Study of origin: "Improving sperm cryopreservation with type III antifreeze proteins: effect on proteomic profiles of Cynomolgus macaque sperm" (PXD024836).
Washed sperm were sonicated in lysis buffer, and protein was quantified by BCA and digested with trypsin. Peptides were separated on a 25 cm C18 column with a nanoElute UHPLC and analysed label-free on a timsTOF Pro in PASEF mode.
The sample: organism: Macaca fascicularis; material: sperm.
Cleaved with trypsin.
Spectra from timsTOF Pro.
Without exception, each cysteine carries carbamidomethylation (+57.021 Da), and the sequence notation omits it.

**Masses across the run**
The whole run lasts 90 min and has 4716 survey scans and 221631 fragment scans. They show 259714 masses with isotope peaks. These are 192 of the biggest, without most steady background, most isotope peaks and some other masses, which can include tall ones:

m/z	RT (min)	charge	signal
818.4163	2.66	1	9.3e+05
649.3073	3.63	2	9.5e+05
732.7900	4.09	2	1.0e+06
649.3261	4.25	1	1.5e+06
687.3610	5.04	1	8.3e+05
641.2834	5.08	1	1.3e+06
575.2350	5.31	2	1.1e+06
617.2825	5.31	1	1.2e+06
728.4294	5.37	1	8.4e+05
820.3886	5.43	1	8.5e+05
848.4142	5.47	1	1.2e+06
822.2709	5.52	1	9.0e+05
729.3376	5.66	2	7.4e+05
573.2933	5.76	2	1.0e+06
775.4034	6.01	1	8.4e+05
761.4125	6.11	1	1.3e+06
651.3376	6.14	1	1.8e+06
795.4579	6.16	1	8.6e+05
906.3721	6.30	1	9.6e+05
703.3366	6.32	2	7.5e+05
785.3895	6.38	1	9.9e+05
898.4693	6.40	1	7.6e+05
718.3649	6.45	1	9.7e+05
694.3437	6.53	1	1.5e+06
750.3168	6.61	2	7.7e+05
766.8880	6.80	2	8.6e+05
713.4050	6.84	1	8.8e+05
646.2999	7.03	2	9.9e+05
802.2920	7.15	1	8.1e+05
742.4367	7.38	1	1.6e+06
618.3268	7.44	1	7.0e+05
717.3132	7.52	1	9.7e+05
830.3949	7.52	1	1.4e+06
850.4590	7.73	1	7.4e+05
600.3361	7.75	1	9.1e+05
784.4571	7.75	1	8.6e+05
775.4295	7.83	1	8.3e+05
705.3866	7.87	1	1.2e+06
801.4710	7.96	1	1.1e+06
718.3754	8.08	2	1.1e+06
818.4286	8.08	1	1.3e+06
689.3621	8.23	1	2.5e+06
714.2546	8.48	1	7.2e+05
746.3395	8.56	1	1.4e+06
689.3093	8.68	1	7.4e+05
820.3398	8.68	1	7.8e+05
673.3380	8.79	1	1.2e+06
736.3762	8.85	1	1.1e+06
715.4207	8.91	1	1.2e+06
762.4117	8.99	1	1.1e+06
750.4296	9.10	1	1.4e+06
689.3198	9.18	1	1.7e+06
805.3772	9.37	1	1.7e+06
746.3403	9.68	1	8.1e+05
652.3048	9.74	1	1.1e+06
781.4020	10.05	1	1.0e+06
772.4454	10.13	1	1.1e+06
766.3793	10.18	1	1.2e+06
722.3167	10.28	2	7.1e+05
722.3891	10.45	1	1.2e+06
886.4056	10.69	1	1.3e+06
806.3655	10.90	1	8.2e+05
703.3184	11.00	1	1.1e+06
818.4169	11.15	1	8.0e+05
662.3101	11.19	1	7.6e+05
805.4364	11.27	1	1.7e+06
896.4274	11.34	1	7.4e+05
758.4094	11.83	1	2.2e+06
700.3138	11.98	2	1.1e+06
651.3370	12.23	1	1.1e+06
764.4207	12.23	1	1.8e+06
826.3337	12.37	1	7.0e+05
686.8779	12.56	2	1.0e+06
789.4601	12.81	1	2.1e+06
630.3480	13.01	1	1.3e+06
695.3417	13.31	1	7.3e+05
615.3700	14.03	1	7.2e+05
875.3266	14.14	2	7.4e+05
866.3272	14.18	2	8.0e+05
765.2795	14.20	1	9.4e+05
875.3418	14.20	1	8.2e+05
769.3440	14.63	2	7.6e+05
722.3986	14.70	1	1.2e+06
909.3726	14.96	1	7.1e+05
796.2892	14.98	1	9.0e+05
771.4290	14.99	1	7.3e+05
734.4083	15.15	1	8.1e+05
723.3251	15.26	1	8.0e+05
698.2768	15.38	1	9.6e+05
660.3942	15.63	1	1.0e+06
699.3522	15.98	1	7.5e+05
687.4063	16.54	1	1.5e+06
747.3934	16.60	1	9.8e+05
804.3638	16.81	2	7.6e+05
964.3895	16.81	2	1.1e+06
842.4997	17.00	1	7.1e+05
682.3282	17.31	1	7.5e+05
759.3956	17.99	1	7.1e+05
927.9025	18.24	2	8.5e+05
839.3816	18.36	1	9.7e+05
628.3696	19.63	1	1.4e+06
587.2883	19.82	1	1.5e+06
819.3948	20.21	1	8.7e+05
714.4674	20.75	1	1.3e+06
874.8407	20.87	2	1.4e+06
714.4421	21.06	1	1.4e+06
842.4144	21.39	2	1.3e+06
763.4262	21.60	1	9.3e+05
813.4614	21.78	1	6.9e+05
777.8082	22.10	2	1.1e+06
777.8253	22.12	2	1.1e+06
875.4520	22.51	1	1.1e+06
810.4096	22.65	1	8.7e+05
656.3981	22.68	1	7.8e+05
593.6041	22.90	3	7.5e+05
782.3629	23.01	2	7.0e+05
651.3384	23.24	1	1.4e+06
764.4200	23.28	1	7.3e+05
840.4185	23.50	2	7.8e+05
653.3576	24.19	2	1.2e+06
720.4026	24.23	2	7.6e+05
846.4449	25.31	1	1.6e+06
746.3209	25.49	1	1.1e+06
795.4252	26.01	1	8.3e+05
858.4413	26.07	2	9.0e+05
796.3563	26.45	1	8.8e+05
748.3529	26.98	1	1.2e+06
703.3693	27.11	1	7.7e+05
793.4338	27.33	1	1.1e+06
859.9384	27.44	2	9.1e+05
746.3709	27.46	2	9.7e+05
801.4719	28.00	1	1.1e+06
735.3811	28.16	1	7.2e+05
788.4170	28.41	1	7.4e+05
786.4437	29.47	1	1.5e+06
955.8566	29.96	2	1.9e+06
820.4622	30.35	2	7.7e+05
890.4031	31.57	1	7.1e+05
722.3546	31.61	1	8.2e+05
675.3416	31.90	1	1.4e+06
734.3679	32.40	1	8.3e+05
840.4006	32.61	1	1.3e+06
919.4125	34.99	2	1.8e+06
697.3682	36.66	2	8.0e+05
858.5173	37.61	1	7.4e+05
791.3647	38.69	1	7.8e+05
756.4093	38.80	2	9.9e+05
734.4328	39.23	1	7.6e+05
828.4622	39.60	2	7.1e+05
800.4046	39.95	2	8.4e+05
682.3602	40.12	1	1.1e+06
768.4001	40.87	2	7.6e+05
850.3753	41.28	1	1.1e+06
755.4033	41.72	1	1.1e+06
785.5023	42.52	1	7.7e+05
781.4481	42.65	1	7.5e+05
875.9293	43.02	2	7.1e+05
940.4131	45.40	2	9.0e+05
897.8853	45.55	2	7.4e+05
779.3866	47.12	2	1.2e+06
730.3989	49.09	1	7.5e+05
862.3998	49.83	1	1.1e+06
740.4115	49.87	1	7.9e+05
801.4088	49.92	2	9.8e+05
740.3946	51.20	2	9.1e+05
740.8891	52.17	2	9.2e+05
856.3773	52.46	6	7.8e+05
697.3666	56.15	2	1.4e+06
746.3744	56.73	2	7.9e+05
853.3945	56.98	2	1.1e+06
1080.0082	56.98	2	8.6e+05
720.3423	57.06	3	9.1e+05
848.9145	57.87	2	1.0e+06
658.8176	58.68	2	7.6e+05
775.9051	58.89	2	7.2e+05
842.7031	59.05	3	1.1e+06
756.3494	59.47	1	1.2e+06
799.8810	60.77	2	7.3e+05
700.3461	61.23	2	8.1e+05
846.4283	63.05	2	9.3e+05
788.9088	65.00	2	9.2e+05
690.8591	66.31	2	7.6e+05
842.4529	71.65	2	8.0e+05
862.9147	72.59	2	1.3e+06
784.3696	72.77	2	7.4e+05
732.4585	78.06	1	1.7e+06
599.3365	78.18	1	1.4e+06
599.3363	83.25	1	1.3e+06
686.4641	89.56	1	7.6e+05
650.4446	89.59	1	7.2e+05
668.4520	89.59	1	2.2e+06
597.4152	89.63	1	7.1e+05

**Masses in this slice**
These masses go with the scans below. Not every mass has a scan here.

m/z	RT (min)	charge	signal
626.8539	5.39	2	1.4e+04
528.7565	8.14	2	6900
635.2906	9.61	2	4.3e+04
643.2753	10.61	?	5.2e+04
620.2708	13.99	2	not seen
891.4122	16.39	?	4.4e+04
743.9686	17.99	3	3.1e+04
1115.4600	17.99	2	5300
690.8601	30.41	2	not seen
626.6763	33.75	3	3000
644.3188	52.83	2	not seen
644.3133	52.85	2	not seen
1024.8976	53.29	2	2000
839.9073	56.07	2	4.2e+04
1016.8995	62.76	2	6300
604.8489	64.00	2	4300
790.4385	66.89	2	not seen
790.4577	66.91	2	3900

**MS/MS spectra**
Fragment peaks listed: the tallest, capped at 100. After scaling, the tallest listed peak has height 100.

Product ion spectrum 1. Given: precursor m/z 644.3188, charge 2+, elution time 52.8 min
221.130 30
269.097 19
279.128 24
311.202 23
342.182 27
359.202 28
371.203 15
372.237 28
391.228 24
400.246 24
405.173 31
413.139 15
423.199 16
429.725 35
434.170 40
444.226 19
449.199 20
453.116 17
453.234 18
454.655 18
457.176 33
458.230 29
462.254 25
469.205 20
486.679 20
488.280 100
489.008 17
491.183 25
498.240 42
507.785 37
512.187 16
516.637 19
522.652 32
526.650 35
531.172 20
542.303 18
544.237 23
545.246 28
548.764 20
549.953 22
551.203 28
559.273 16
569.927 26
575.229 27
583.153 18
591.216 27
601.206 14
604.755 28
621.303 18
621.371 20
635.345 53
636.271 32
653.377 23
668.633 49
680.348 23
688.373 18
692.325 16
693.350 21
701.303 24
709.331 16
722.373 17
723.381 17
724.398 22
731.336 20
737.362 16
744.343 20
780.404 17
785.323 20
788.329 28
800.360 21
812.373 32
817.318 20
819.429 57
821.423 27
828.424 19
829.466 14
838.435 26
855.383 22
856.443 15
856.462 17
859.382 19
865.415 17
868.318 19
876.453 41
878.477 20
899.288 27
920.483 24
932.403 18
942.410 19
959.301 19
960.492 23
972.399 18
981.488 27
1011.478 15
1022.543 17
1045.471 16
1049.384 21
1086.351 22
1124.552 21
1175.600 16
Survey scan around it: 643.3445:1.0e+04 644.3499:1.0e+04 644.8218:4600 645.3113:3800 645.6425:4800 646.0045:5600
Best hit: FTYGPSFPPFK [almost certain]
Ions assigned:
* 391.23 = y3+
* 488.28 = y4+
* 635.35 = y5+
* 722.37 = y6+
* 819.43 = y7+
* 876.45 = y8+
* 469.21 = b4+
* 800.36 = b7+
* 429.73 = y8-H2O++
* 221.13 = a2+

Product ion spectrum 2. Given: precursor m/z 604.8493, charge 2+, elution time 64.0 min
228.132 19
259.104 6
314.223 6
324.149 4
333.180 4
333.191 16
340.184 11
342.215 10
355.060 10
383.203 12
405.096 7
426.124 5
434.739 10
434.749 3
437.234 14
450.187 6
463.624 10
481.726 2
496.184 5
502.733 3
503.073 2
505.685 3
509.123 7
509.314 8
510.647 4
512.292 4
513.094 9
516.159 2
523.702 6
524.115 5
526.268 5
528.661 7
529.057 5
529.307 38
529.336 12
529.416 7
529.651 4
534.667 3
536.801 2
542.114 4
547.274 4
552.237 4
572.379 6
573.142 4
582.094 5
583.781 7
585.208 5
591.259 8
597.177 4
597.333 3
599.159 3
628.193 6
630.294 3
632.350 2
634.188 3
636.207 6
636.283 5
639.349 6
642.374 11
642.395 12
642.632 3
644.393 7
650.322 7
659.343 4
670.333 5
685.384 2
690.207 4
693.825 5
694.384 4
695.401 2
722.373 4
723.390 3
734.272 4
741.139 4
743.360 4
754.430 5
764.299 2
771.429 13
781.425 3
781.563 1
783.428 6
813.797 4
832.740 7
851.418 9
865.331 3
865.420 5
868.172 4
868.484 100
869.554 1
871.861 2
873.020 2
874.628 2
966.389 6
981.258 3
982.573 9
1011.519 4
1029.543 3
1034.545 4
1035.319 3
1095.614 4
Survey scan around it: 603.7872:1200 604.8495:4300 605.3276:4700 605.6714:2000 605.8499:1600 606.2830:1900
Best hit: LNIPELPVWK [almost certain]
Ions assigned:
* 333.19 = y2+
* 529.31 = y4+
* 642.40 = y5+
* 771.43 = y6+
* 868.48 = y7+
* 434.75 = y7++
* 1095.61 = y9+
* 228.13 = b2+
* 512.29 = y4-NH3+
* 340.18 = internal IPE
* 383.20 = internal PVW
* 437.23 = internal PELP

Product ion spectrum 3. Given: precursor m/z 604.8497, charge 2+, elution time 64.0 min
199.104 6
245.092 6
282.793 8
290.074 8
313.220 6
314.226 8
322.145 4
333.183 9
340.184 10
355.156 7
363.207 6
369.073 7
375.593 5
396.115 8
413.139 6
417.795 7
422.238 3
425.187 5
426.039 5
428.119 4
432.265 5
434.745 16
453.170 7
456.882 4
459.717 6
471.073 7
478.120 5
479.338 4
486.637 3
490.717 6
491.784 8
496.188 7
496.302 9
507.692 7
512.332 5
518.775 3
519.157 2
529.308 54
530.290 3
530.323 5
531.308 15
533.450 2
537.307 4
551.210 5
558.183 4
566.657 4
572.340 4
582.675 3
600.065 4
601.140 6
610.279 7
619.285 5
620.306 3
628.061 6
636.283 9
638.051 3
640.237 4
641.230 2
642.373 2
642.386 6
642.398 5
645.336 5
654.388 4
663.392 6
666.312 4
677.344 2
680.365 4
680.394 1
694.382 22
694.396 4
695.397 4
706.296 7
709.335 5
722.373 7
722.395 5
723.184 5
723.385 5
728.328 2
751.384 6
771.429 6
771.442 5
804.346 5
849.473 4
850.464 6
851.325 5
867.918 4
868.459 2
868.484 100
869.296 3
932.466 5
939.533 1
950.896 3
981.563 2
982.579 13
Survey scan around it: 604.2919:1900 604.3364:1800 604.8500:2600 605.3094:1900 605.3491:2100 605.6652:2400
Same precursor as scan 2 and at about the same time. Recurring here: that scan's y2+, y4+, y5+, y6+, y7+ and y7++.
Best hit: LNIPELPVWK [almost certain]
Ions assigned:
* 333.18 = y2+
* 432.27 = y3+
* 529.31 = y4+
* 642.40 = y5+
* 771.44 = y6+
* 868.48 = y7+
* 434.75 = y7++
* 981.56 = y8+
* 680.39 = b6+
* 850.46 = y7-H2O+
* 313.22 = a3+
* 340.18 = internal IPE

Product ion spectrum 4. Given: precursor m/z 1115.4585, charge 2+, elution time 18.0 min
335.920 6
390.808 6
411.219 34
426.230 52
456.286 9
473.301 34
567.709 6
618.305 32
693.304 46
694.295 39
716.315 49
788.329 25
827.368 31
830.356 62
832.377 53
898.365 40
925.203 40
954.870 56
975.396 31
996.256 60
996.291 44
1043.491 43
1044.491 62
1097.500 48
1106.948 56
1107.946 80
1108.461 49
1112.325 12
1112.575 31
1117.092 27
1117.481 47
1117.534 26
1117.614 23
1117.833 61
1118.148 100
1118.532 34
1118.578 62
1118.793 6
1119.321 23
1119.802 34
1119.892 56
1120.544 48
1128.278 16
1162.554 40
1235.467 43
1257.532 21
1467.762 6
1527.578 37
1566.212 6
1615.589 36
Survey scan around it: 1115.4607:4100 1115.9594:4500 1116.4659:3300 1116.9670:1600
Best hit: ATALVCSEYTCSGHGVCDSR [highly likely]
Ions assigned:
* 693.30 = y6+
* 830.36 = y7+
* 567.71 = y10++
* 1235.47 = y11+
* 1527.58 = y13+
* 456.29 = b5+
* 832.38 = b8+
* 1106.95 = parent-NH3++

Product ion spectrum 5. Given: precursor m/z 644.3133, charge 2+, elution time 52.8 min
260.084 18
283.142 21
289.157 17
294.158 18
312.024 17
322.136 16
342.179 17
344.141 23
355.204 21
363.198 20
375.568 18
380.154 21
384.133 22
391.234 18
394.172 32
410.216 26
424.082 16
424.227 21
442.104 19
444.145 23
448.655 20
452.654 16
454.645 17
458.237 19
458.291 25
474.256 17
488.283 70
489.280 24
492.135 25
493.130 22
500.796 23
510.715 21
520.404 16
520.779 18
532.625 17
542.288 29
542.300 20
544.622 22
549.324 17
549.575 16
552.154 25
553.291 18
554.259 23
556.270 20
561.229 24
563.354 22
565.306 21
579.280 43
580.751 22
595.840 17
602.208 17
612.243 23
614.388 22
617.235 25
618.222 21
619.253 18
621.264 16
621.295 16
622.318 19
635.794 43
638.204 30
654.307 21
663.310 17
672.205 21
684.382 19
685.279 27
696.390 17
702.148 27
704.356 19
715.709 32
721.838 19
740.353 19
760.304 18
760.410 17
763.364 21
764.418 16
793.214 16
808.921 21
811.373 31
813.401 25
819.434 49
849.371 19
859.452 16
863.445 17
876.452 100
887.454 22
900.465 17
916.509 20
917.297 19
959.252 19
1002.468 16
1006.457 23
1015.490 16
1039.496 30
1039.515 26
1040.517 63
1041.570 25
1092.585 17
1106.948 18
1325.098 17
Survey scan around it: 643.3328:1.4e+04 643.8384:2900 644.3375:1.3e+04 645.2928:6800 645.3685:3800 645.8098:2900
Same precursor as scan 1 and at about the same time. Recurring here: scan 1's y3+, y4+, y7+ and y8+.
Best hit: FTYGPSFPPFK [highly likely]
Ions assigned:
* 391.23 = y3+
* 488.28 = y4+
* 819.43 = y7+
* 410.22 = y7++
* 876.45 = y8+
* 1039.52 = y9+
* 394.17 = b3-H2O+

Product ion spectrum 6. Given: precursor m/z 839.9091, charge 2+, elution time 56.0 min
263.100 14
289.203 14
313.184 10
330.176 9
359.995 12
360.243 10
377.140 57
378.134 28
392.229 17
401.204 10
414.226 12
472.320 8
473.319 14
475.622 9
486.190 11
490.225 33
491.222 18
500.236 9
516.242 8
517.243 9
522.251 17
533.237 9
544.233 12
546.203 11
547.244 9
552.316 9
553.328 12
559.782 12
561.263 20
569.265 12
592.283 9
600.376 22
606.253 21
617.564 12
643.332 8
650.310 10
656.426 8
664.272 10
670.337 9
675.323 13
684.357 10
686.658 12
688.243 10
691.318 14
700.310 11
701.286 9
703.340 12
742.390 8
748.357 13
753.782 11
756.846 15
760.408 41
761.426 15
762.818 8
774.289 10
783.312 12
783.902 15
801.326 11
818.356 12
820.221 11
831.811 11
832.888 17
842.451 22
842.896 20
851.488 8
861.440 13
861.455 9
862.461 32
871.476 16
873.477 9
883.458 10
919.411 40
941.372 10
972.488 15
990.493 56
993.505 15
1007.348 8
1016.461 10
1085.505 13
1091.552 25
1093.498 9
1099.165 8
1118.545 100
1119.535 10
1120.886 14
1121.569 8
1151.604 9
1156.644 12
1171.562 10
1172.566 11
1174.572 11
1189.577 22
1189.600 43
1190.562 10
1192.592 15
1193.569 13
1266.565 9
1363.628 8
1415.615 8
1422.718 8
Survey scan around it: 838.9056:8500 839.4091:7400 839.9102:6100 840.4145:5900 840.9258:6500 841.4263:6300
Best hit: DFNLAQETCQLAIR [almost certain]
Ions assigned:
* 472.32 = y4+
* 600.38 = y5+
* 760.41 = y6+
* 861.46 = y7+
* 990.49 = y8+
* 1118.55 = y9+
* 559.78 = y9++
* 1189.60 = y10+
* 263.10 = b2+
* 377.14 = b3+
* 490.23 = b4+
* 561.26 = b5+
* 818.36 = b7+
* 919.41 = b8+
* 972.49 = y8-H2O+
* 1171.56 = y10-H2O+
* 1172.57 = y10-NH3+
* 643.33 = y11-NH3++
* 544.23 = b5-NH3+
* 801.33 = b7-NH3+
* 313.18 = internal LAQ

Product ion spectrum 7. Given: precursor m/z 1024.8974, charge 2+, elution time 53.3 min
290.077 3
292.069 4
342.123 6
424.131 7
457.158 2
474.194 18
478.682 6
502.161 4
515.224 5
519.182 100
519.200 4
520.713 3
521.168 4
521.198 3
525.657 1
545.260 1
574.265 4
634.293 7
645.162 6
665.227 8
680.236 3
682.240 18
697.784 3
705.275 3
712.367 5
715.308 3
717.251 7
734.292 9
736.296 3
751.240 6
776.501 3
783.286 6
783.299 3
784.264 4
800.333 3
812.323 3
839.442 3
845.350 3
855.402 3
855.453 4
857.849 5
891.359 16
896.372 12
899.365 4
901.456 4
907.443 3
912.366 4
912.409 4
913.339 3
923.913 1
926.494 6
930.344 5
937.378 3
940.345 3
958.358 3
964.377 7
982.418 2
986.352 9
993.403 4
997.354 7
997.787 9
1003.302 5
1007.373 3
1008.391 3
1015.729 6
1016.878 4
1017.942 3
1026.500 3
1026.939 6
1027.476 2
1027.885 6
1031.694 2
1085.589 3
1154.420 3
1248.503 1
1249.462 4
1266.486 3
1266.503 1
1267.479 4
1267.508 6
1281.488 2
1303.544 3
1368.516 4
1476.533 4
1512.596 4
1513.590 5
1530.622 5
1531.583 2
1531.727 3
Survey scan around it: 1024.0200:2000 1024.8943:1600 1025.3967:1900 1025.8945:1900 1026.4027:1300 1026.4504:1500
Best hit: DFNPVCGTDM[+15.9949]ITYPNEC [highly likely]
Ions assigned:
* 519.18 = y4+
* 682.24 = y5+
* 783.30 = y6+
* 896.37 = y7+
* 1476.53 = y12+
* 474.19 = b4+
* 891.36 = b8+
* 1266.50 = b11+
* 1530.62 = b13+
* 290.08 = y2-H2O+
* 502.16 = y4-NH3+
* 1248.50 = b11-H2O+
* 1303.54 = b12-CH4SO+
* 1512.60 = b13-H2O+
* 1513.59 = b13-NH3+
* 515.22 = internal PVCGT

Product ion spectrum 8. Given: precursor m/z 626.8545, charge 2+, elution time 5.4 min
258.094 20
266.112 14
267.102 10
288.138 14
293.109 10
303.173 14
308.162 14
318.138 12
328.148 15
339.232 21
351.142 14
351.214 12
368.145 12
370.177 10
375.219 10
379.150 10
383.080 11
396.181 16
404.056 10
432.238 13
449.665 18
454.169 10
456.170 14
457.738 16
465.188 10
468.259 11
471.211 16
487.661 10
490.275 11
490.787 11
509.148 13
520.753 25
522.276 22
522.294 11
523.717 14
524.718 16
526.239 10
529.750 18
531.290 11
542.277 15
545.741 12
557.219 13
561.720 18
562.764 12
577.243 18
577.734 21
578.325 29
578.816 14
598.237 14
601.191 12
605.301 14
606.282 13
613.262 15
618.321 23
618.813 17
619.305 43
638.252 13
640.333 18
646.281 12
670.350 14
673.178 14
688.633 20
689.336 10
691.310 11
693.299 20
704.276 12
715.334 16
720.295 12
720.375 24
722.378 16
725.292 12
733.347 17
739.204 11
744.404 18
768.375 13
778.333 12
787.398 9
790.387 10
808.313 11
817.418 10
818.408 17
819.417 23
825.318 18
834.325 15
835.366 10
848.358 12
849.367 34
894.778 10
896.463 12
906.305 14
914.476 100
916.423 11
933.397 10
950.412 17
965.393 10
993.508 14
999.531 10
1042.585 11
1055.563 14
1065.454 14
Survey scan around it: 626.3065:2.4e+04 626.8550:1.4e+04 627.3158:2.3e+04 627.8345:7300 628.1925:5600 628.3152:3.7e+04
Best hit: PIKPPHAHVEK [highly likely]
Ions assigned:
* 375.22 = y3+
* 720.38 = y6+
* 817.42 = y7+
* 914.48 = y8+
* 457.74 = y8++
* 1042.59 = y9+
* 578.33 = y10++
* 339.23 = b3+
* 896.46 = y8-H2O+

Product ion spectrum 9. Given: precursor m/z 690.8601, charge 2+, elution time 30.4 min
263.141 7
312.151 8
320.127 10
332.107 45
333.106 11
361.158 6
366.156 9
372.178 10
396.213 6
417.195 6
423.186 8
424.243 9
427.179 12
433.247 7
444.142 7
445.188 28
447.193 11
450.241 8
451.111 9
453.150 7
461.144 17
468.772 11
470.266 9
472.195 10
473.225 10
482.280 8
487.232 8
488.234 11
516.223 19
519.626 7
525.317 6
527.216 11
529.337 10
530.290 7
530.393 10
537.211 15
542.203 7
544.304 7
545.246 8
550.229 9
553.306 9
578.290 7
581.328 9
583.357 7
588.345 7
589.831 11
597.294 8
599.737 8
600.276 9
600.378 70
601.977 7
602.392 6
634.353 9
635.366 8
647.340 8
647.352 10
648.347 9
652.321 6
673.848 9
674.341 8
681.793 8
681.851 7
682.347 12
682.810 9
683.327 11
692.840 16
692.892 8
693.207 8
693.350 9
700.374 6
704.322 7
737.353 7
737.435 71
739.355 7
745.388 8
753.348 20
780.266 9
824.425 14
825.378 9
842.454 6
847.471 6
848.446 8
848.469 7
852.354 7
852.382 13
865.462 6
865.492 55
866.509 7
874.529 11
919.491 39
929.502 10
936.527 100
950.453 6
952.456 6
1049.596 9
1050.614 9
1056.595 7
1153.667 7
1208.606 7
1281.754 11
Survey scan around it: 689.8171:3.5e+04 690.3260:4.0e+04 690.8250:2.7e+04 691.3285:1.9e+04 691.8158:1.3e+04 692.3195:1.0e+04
Best hit: SDEIAQHALQLR [almost certain]
Ions assigned:
* 529.34 = y4+
* 600.38 = y5+
* 737.44 = y6+
* 865.49 = y7+
* 433.25 = y7++
* 936.53 = y8+
* 468.77 = y8++
* 1049.60 = y9+
* 525.32 = y9++
* 589.83 = y10++
* 647.35 = y11++
* 332.11 = b3+
* 445.19 = b4+
* 516.22 = b5+
* 852.38 = b8+
* 583.36 = y5-NH3+
* 848.47 = y7-NH3+
* 919.49 = y8-NH3+
* 581.33 = y10-NH3++
* 427.18 = b4-H2O+
* 417.20 = a4+
* 488.23 = a5+
* 681.85 = parent-H2O++
* 682.35 = parent-NH3++
* 450.24 = internal IAQH

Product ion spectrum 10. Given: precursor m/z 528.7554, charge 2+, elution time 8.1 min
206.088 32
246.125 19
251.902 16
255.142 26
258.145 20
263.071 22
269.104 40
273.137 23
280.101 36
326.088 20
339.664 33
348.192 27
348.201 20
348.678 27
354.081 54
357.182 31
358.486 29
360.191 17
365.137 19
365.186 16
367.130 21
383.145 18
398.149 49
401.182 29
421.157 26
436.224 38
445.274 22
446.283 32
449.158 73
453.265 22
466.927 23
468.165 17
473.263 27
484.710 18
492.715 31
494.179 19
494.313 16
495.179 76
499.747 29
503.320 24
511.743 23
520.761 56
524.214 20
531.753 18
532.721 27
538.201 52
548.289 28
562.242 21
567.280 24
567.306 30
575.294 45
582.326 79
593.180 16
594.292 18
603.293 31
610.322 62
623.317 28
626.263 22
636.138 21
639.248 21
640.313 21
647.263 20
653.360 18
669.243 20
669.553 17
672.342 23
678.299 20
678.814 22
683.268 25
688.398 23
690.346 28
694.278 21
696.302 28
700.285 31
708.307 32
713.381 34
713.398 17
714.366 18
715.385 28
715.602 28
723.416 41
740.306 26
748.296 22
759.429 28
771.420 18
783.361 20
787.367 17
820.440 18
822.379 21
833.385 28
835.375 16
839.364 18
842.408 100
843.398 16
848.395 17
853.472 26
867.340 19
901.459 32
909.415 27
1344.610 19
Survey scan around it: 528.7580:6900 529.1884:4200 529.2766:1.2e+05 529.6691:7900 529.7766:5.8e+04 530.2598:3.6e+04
Best hit: DVEMHNLAK [highly likely]
Ions assigned:
* 445.27 = y4+
* 582.33 = y5+
* 713.38 = y6+
* 357.18 = y6++
* 842.41 = y7+
* 839.36 = b7+
* 348.68 = y6-NH3++

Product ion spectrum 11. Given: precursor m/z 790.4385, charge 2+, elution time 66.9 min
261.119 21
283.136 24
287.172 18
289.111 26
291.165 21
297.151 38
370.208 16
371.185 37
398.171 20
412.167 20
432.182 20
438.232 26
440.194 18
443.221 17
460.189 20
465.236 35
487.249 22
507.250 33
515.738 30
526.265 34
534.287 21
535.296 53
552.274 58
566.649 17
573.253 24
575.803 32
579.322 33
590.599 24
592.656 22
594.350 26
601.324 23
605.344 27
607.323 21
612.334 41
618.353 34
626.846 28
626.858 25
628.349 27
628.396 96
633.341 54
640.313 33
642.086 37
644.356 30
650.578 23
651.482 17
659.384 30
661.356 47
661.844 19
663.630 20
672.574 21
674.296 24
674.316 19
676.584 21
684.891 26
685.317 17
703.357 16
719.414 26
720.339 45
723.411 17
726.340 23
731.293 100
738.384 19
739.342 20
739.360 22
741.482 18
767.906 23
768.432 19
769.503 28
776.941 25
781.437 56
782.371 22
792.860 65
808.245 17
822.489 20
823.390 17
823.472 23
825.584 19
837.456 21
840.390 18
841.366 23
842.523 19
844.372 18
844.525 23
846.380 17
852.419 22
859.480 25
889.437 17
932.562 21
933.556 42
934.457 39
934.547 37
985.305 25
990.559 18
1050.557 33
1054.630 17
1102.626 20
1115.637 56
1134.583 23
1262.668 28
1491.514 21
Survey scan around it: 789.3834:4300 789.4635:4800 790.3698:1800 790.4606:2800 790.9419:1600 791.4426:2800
Best hit: DVLHSWTIPTLGLK [almost certain]
Ions assigned:
* 628.40 = y6+
* 741.48 = y7+
* 842.52 = y8+
* 1115.64 = y10+
* 626.86 = y11++
* 465.24 = b4+
* 552.27 = b5+
* 575.80 = b10++
* 618.35 = y11-NH3++
* 720.34 = b6-H2O+
* 934.46 = b8-H2O+
* 781.44 = parent-H2O++

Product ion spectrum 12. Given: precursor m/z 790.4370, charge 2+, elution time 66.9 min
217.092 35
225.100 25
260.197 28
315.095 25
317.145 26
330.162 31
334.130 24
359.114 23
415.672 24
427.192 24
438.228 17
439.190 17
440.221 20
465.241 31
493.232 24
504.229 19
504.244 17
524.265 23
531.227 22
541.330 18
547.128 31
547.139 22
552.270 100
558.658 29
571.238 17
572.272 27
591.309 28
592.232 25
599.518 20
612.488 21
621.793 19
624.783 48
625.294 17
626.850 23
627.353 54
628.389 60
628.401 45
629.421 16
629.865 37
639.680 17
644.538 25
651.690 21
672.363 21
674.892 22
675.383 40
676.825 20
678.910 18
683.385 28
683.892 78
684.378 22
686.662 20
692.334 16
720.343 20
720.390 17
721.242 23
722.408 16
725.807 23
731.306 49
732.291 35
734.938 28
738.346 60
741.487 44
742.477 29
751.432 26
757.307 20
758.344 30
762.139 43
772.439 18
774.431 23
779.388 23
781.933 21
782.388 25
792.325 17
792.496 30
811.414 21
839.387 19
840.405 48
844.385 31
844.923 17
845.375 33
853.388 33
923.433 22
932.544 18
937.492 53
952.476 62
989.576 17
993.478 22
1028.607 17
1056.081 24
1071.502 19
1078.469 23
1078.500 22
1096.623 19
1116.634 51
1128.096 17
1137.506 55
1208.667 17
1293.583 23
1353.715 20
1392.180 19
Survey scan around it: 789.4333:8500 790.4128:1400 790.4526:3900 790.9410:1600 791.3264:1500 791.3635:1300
Same precursor as scan 11 and at about the same time. The peaks in common include that scan's b4+, b5+, y6+, y7+ and y11++.
Best hit: DVLHSWTIPTLGLK [almost certain]
Ions assigned:
* 260.20 = y2+
* 628.40 = y6+
* 741.49 = y7+
* 1028.61 = y9+
* 626.85 = y11++
* 683.39 = y12++
* 465.24 = b4+
* 552.27 = b5+
* 738.35 = b6+
* 839.39 = b7+
* 952.48 = b8+
* 674.89 = y12-NH3++
* 720.34 = b6-H2O+
* 781.93 = parent-NH3++

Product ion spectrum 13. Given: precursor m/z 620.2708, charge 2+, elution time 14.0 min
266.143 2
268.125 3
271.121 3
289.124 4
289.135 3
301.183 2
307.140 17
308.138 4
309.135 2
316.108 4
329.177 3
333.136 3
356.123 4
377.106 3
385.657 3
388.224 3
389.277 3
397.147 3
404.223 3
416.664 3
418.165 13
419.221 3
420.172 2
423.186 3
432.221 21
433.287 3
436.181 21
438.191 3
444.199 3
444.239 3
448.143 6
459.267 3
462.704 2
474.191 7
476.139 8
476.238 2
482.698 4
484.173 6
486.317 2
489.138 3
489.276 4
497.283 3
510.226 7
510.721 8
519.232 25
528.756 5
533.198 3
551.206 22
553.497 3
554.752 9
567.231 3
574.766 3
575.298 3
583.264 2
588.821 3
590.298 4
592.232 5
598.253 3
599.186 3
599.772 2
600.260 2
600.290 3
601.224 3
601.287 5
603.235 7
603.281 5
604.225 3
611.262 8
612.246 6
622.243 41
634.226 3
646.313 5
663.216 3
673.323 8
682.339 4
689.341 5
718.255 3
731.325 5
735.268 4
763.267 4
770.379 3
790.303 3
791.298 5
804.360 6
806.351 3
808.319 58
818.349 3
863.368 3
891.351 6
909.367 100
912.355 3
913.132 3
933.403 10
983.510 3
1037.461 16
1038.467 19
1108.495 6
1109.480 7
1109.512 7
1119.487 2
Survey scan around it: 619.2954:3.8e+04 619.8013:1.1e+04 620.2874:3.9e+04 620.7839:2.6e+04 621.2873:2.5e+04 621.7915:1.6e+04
Best hit: MAKTWADECK [almost certain]
Ions assigned:
* 307.14 = y2+
* 436.18 = y3+
* 551.21 = y4+
* 622.24 = y5+
* 808.32 = y6+
* 909.37 = y7+
* 1037.46 = y8+
* 519.23 = y8++
* 1108.50 = y9+
* 554.75 = y9++
* 432.22 = b4+
* 689.34 = b6+
* 804.36 = b7+
* 933.40 = b8+
* 533.20 = y4-H2O+
* 790.30 = y6-H2O+
* 791.30 = y6-NH3+
* 891.35 = y7-H2O+
* 510.23 = y8-H2O++
* 510.72 = y8-NH3++
* 600.29 = b5-H2O+
* 611.26 = parent-H2O++
* 301.18 = internal AKT
* 316.11 = internal ADE
* 474.19 = internal TWAD
* 476.14 = internal ADEC
* 1038.47 = y8+ 13C

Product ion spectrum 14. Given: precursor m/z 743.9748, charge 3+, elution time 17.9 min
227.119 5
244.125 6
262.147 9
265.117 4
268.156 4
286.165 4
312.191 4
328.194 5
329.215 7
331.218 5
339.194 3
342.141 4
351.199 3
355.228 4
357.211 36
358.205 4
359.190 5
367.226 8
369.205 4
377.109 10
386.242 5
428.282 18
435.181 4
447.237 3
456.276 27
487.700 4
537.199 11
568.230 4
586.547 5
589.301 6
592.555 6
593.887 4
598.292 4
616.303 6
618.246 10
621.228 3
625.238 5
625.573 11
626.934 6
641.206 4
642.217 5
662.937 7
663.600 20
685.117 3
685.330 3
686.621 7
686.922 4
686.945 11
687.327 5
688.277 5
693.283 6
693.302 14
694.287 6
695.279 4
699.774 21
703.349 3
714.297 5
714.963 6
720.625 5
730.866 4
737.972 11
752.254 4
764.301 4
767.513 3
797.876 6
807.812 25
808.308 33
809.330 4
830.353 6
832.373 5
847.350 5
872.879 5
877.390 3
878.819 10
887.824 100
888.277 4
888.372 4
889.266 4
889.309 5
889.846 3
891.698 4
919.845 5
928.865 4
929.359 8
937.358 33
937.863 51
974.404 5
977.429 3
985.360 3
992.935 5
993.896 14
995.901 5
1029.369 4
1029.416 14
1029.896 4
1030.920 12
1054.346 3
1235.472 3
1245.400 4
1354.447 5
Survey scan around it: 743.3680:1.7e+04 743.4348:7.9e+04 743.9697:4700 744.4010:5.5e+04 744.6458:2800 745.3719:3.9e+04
Same neutral mass as scan 4, in a different charge state and at about the same time. Recurring here: scan 4's b5+, b8+, y6+, y7+ and y11+.
Best hit: ATALVCSEYTCSGHGVCDSR [almost certain]
Ions assigned:
* 262.15 = y2+
* 537.20 = y4+
* 693.30 = y6+
* 830.35 = y7+
* 974.40 = y9+
* 487.70 = y9++
* 1235.47 = y11+
* 618.25 = y11++
* 699.77 = y12++
* 764.30 = y13++
* 807.81 = y14++
* 887.82 = y15++
* 937.36 = y16++
* 993.90 = y17++
* 662.94 = y17+++
* 1029.42 = y18++
* 244.13 = b3+
* 357.21 = b4+
* 456.28 = b5+
* 616.30 = b6+
* 703.35 = b7+
* 832.37 = b8+
* 847.35 = b16++
* 435.18 = y8-H2O++
* 878.82 = y15-H2O++
* 928.87 = y16-NH3++
* 339.19 = b4-H2O+
* 598.29 = b6-H2O+
* 685.33 = b7-H2O+
* 977.43 = b9-H2O+
* 329.22 = a4+
* 428.28 = a5+
* 737.97 = parent-H2O+++
* 265.12 = internal YT
* 377.11 = internal CSE
* 808.31 = y14++ 13C
* 929.36 = y16-NH3++ 13C
* 937.86 = y16++ 13C

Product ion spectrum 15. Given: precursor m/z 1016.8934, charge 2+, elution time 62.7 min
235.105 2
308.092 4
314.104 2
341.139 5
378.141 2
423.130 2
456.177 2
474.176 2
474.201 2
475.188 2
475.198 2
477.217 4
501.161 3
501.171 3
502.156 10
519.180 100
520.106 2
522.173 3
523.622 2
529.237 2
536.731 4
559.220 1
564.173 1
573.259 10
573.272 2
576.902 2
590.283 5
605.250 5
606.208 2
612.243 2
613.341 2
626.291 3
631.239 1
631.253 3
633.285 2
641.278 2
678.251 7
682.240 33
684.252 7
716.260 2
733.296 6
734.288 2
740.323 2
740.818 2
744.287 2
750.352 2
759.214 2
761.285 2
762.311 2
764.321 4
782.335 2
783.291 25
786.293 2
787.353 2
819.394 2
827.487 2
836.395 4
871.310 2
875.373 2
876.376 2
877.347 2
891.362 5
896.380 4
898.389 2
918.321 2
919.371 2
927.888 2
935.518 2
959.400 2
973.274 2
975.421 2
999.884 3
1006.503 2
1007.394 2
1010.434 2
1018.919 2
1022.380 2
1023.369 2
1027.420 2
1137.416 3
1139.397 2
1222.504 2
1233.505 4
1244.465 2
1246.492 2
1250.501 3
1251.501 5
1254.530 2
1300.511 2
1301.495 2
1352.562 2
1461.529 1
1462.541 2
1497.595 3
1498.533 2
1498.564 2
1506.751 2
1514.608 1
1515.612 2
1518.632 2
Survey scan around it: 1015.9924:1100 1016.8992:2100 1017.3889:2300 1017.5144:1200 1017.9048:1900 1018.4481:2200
Against scan 7, this peptide measures about 16.01 Da lighter. The peaks in common include scan 7's b4+, b8+, y4+, y5+, y6+ and y7+. Shifted by that mass: scan 7's b11+ to 1250.50, b13+ to 1514.61.
Best hit: DFNPVCGTDMITYPNEC [almost certain]
Ions assigned:
* 308.09 = y2+
* 519.18 = y4+
* 682.24 = y5+
* 783.29 = y6+
* 896.38 = y7+
* 1027.42 = y8+
* 1300.51 = y11+
* 474.20 = b4+
* 573.27 = b5+
* 733.30 = b6+
* 891.36 = b8+
* 1137.42 = b10+
* 1250.50 = b11+
* 1514.61 = b13+
* 501.17 = y4-H2O+
* 502.16 = y4-NH3+
* 456.18 = b4-H2O+
* 716.26 = b6-NH3+
* 1233.51 = b11-NH3+
* 1497.60 = b13-NH3+
* 235.11 = a2+
* 1251.50 = b11+ 13C
* 1515.61 = b13+ 13C

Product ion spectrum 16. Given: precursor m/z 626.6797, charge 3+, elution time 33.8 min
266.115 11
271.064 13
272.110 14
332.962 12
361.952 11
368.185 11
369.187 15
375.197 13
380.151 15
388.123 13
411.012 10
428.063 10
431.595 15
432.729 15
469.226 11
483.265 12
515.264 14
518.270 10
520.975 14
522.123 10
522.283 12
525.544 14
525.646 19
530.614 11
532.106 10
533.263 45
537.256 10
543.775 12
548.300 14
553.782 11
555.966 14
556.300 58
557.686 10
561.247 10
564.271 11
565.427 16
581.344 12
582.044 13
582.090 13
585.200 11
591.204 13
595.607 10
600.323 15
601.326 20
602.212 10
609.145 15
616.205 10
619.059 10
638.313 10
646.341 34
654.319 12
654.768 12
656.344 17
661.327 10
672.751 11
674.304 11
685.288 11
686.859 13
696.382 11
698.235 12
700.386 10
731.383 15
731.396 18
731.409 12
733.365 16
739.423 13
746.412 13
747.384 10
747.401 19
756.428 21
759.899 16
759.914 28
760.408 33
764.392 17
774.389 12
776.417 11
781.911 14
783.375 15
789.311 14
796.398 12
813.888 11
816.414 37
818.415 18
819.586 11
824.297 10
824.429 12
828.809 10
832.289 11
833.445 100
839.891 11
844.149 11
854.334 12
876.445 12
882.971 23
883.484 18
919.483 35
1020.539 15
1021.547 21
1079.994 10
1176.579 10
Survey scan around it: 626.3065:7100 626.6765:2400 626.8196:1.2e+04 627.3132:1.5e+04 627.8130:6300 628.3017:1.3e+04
Best hit: LVFGAKEITYGNNKPVK [highly likely]
Ions assigned:
* 756.43 = y7+
* 919.48 = y8+
* 1020.54 = y9+
* 731.41 = y13++
* 759.91 = y14++
* 833.45 = y15++
* 555.97 = y15+++
* 882.97 = y16++
* 739.42 = y7-NH3+
* 824.43 = y15-H2O++
* 759.90 = b14-NH3++

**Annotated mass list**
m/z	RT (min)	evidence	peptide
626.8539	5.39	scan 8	PIKPPHAHVEK
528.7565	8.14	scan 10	DVEMHNLAK
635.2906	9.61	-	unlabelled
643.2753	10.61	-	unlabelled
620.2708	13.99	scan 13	MAKTWADECK
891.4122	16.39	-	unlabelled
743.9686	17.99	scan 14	ATALVCSEYTCSGHGVCDSR
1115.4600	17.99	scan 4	ATALVCSEYTCSGHGVCDSR
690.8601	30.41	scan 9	SDEIAQHALQLR
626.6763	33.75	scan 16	LVFGAKEITYGNNKPVK
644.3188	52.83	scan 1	FTYGPSFPPFK
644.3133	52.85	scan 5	FTYGPSFPPFK
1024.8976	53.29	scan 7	DFNPVCGTDM[+15.9949]ITYPNEC
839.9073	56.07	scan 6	DFNLAQETCQLAIR
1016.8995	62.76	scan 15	DFNPVCGTDMITYPNEC
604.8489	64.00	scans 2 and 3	LNIPELPVWK
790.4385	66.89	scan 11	DVLHSWTIPTLGLK
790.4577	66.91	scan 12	DVLHSWTIPTLGLK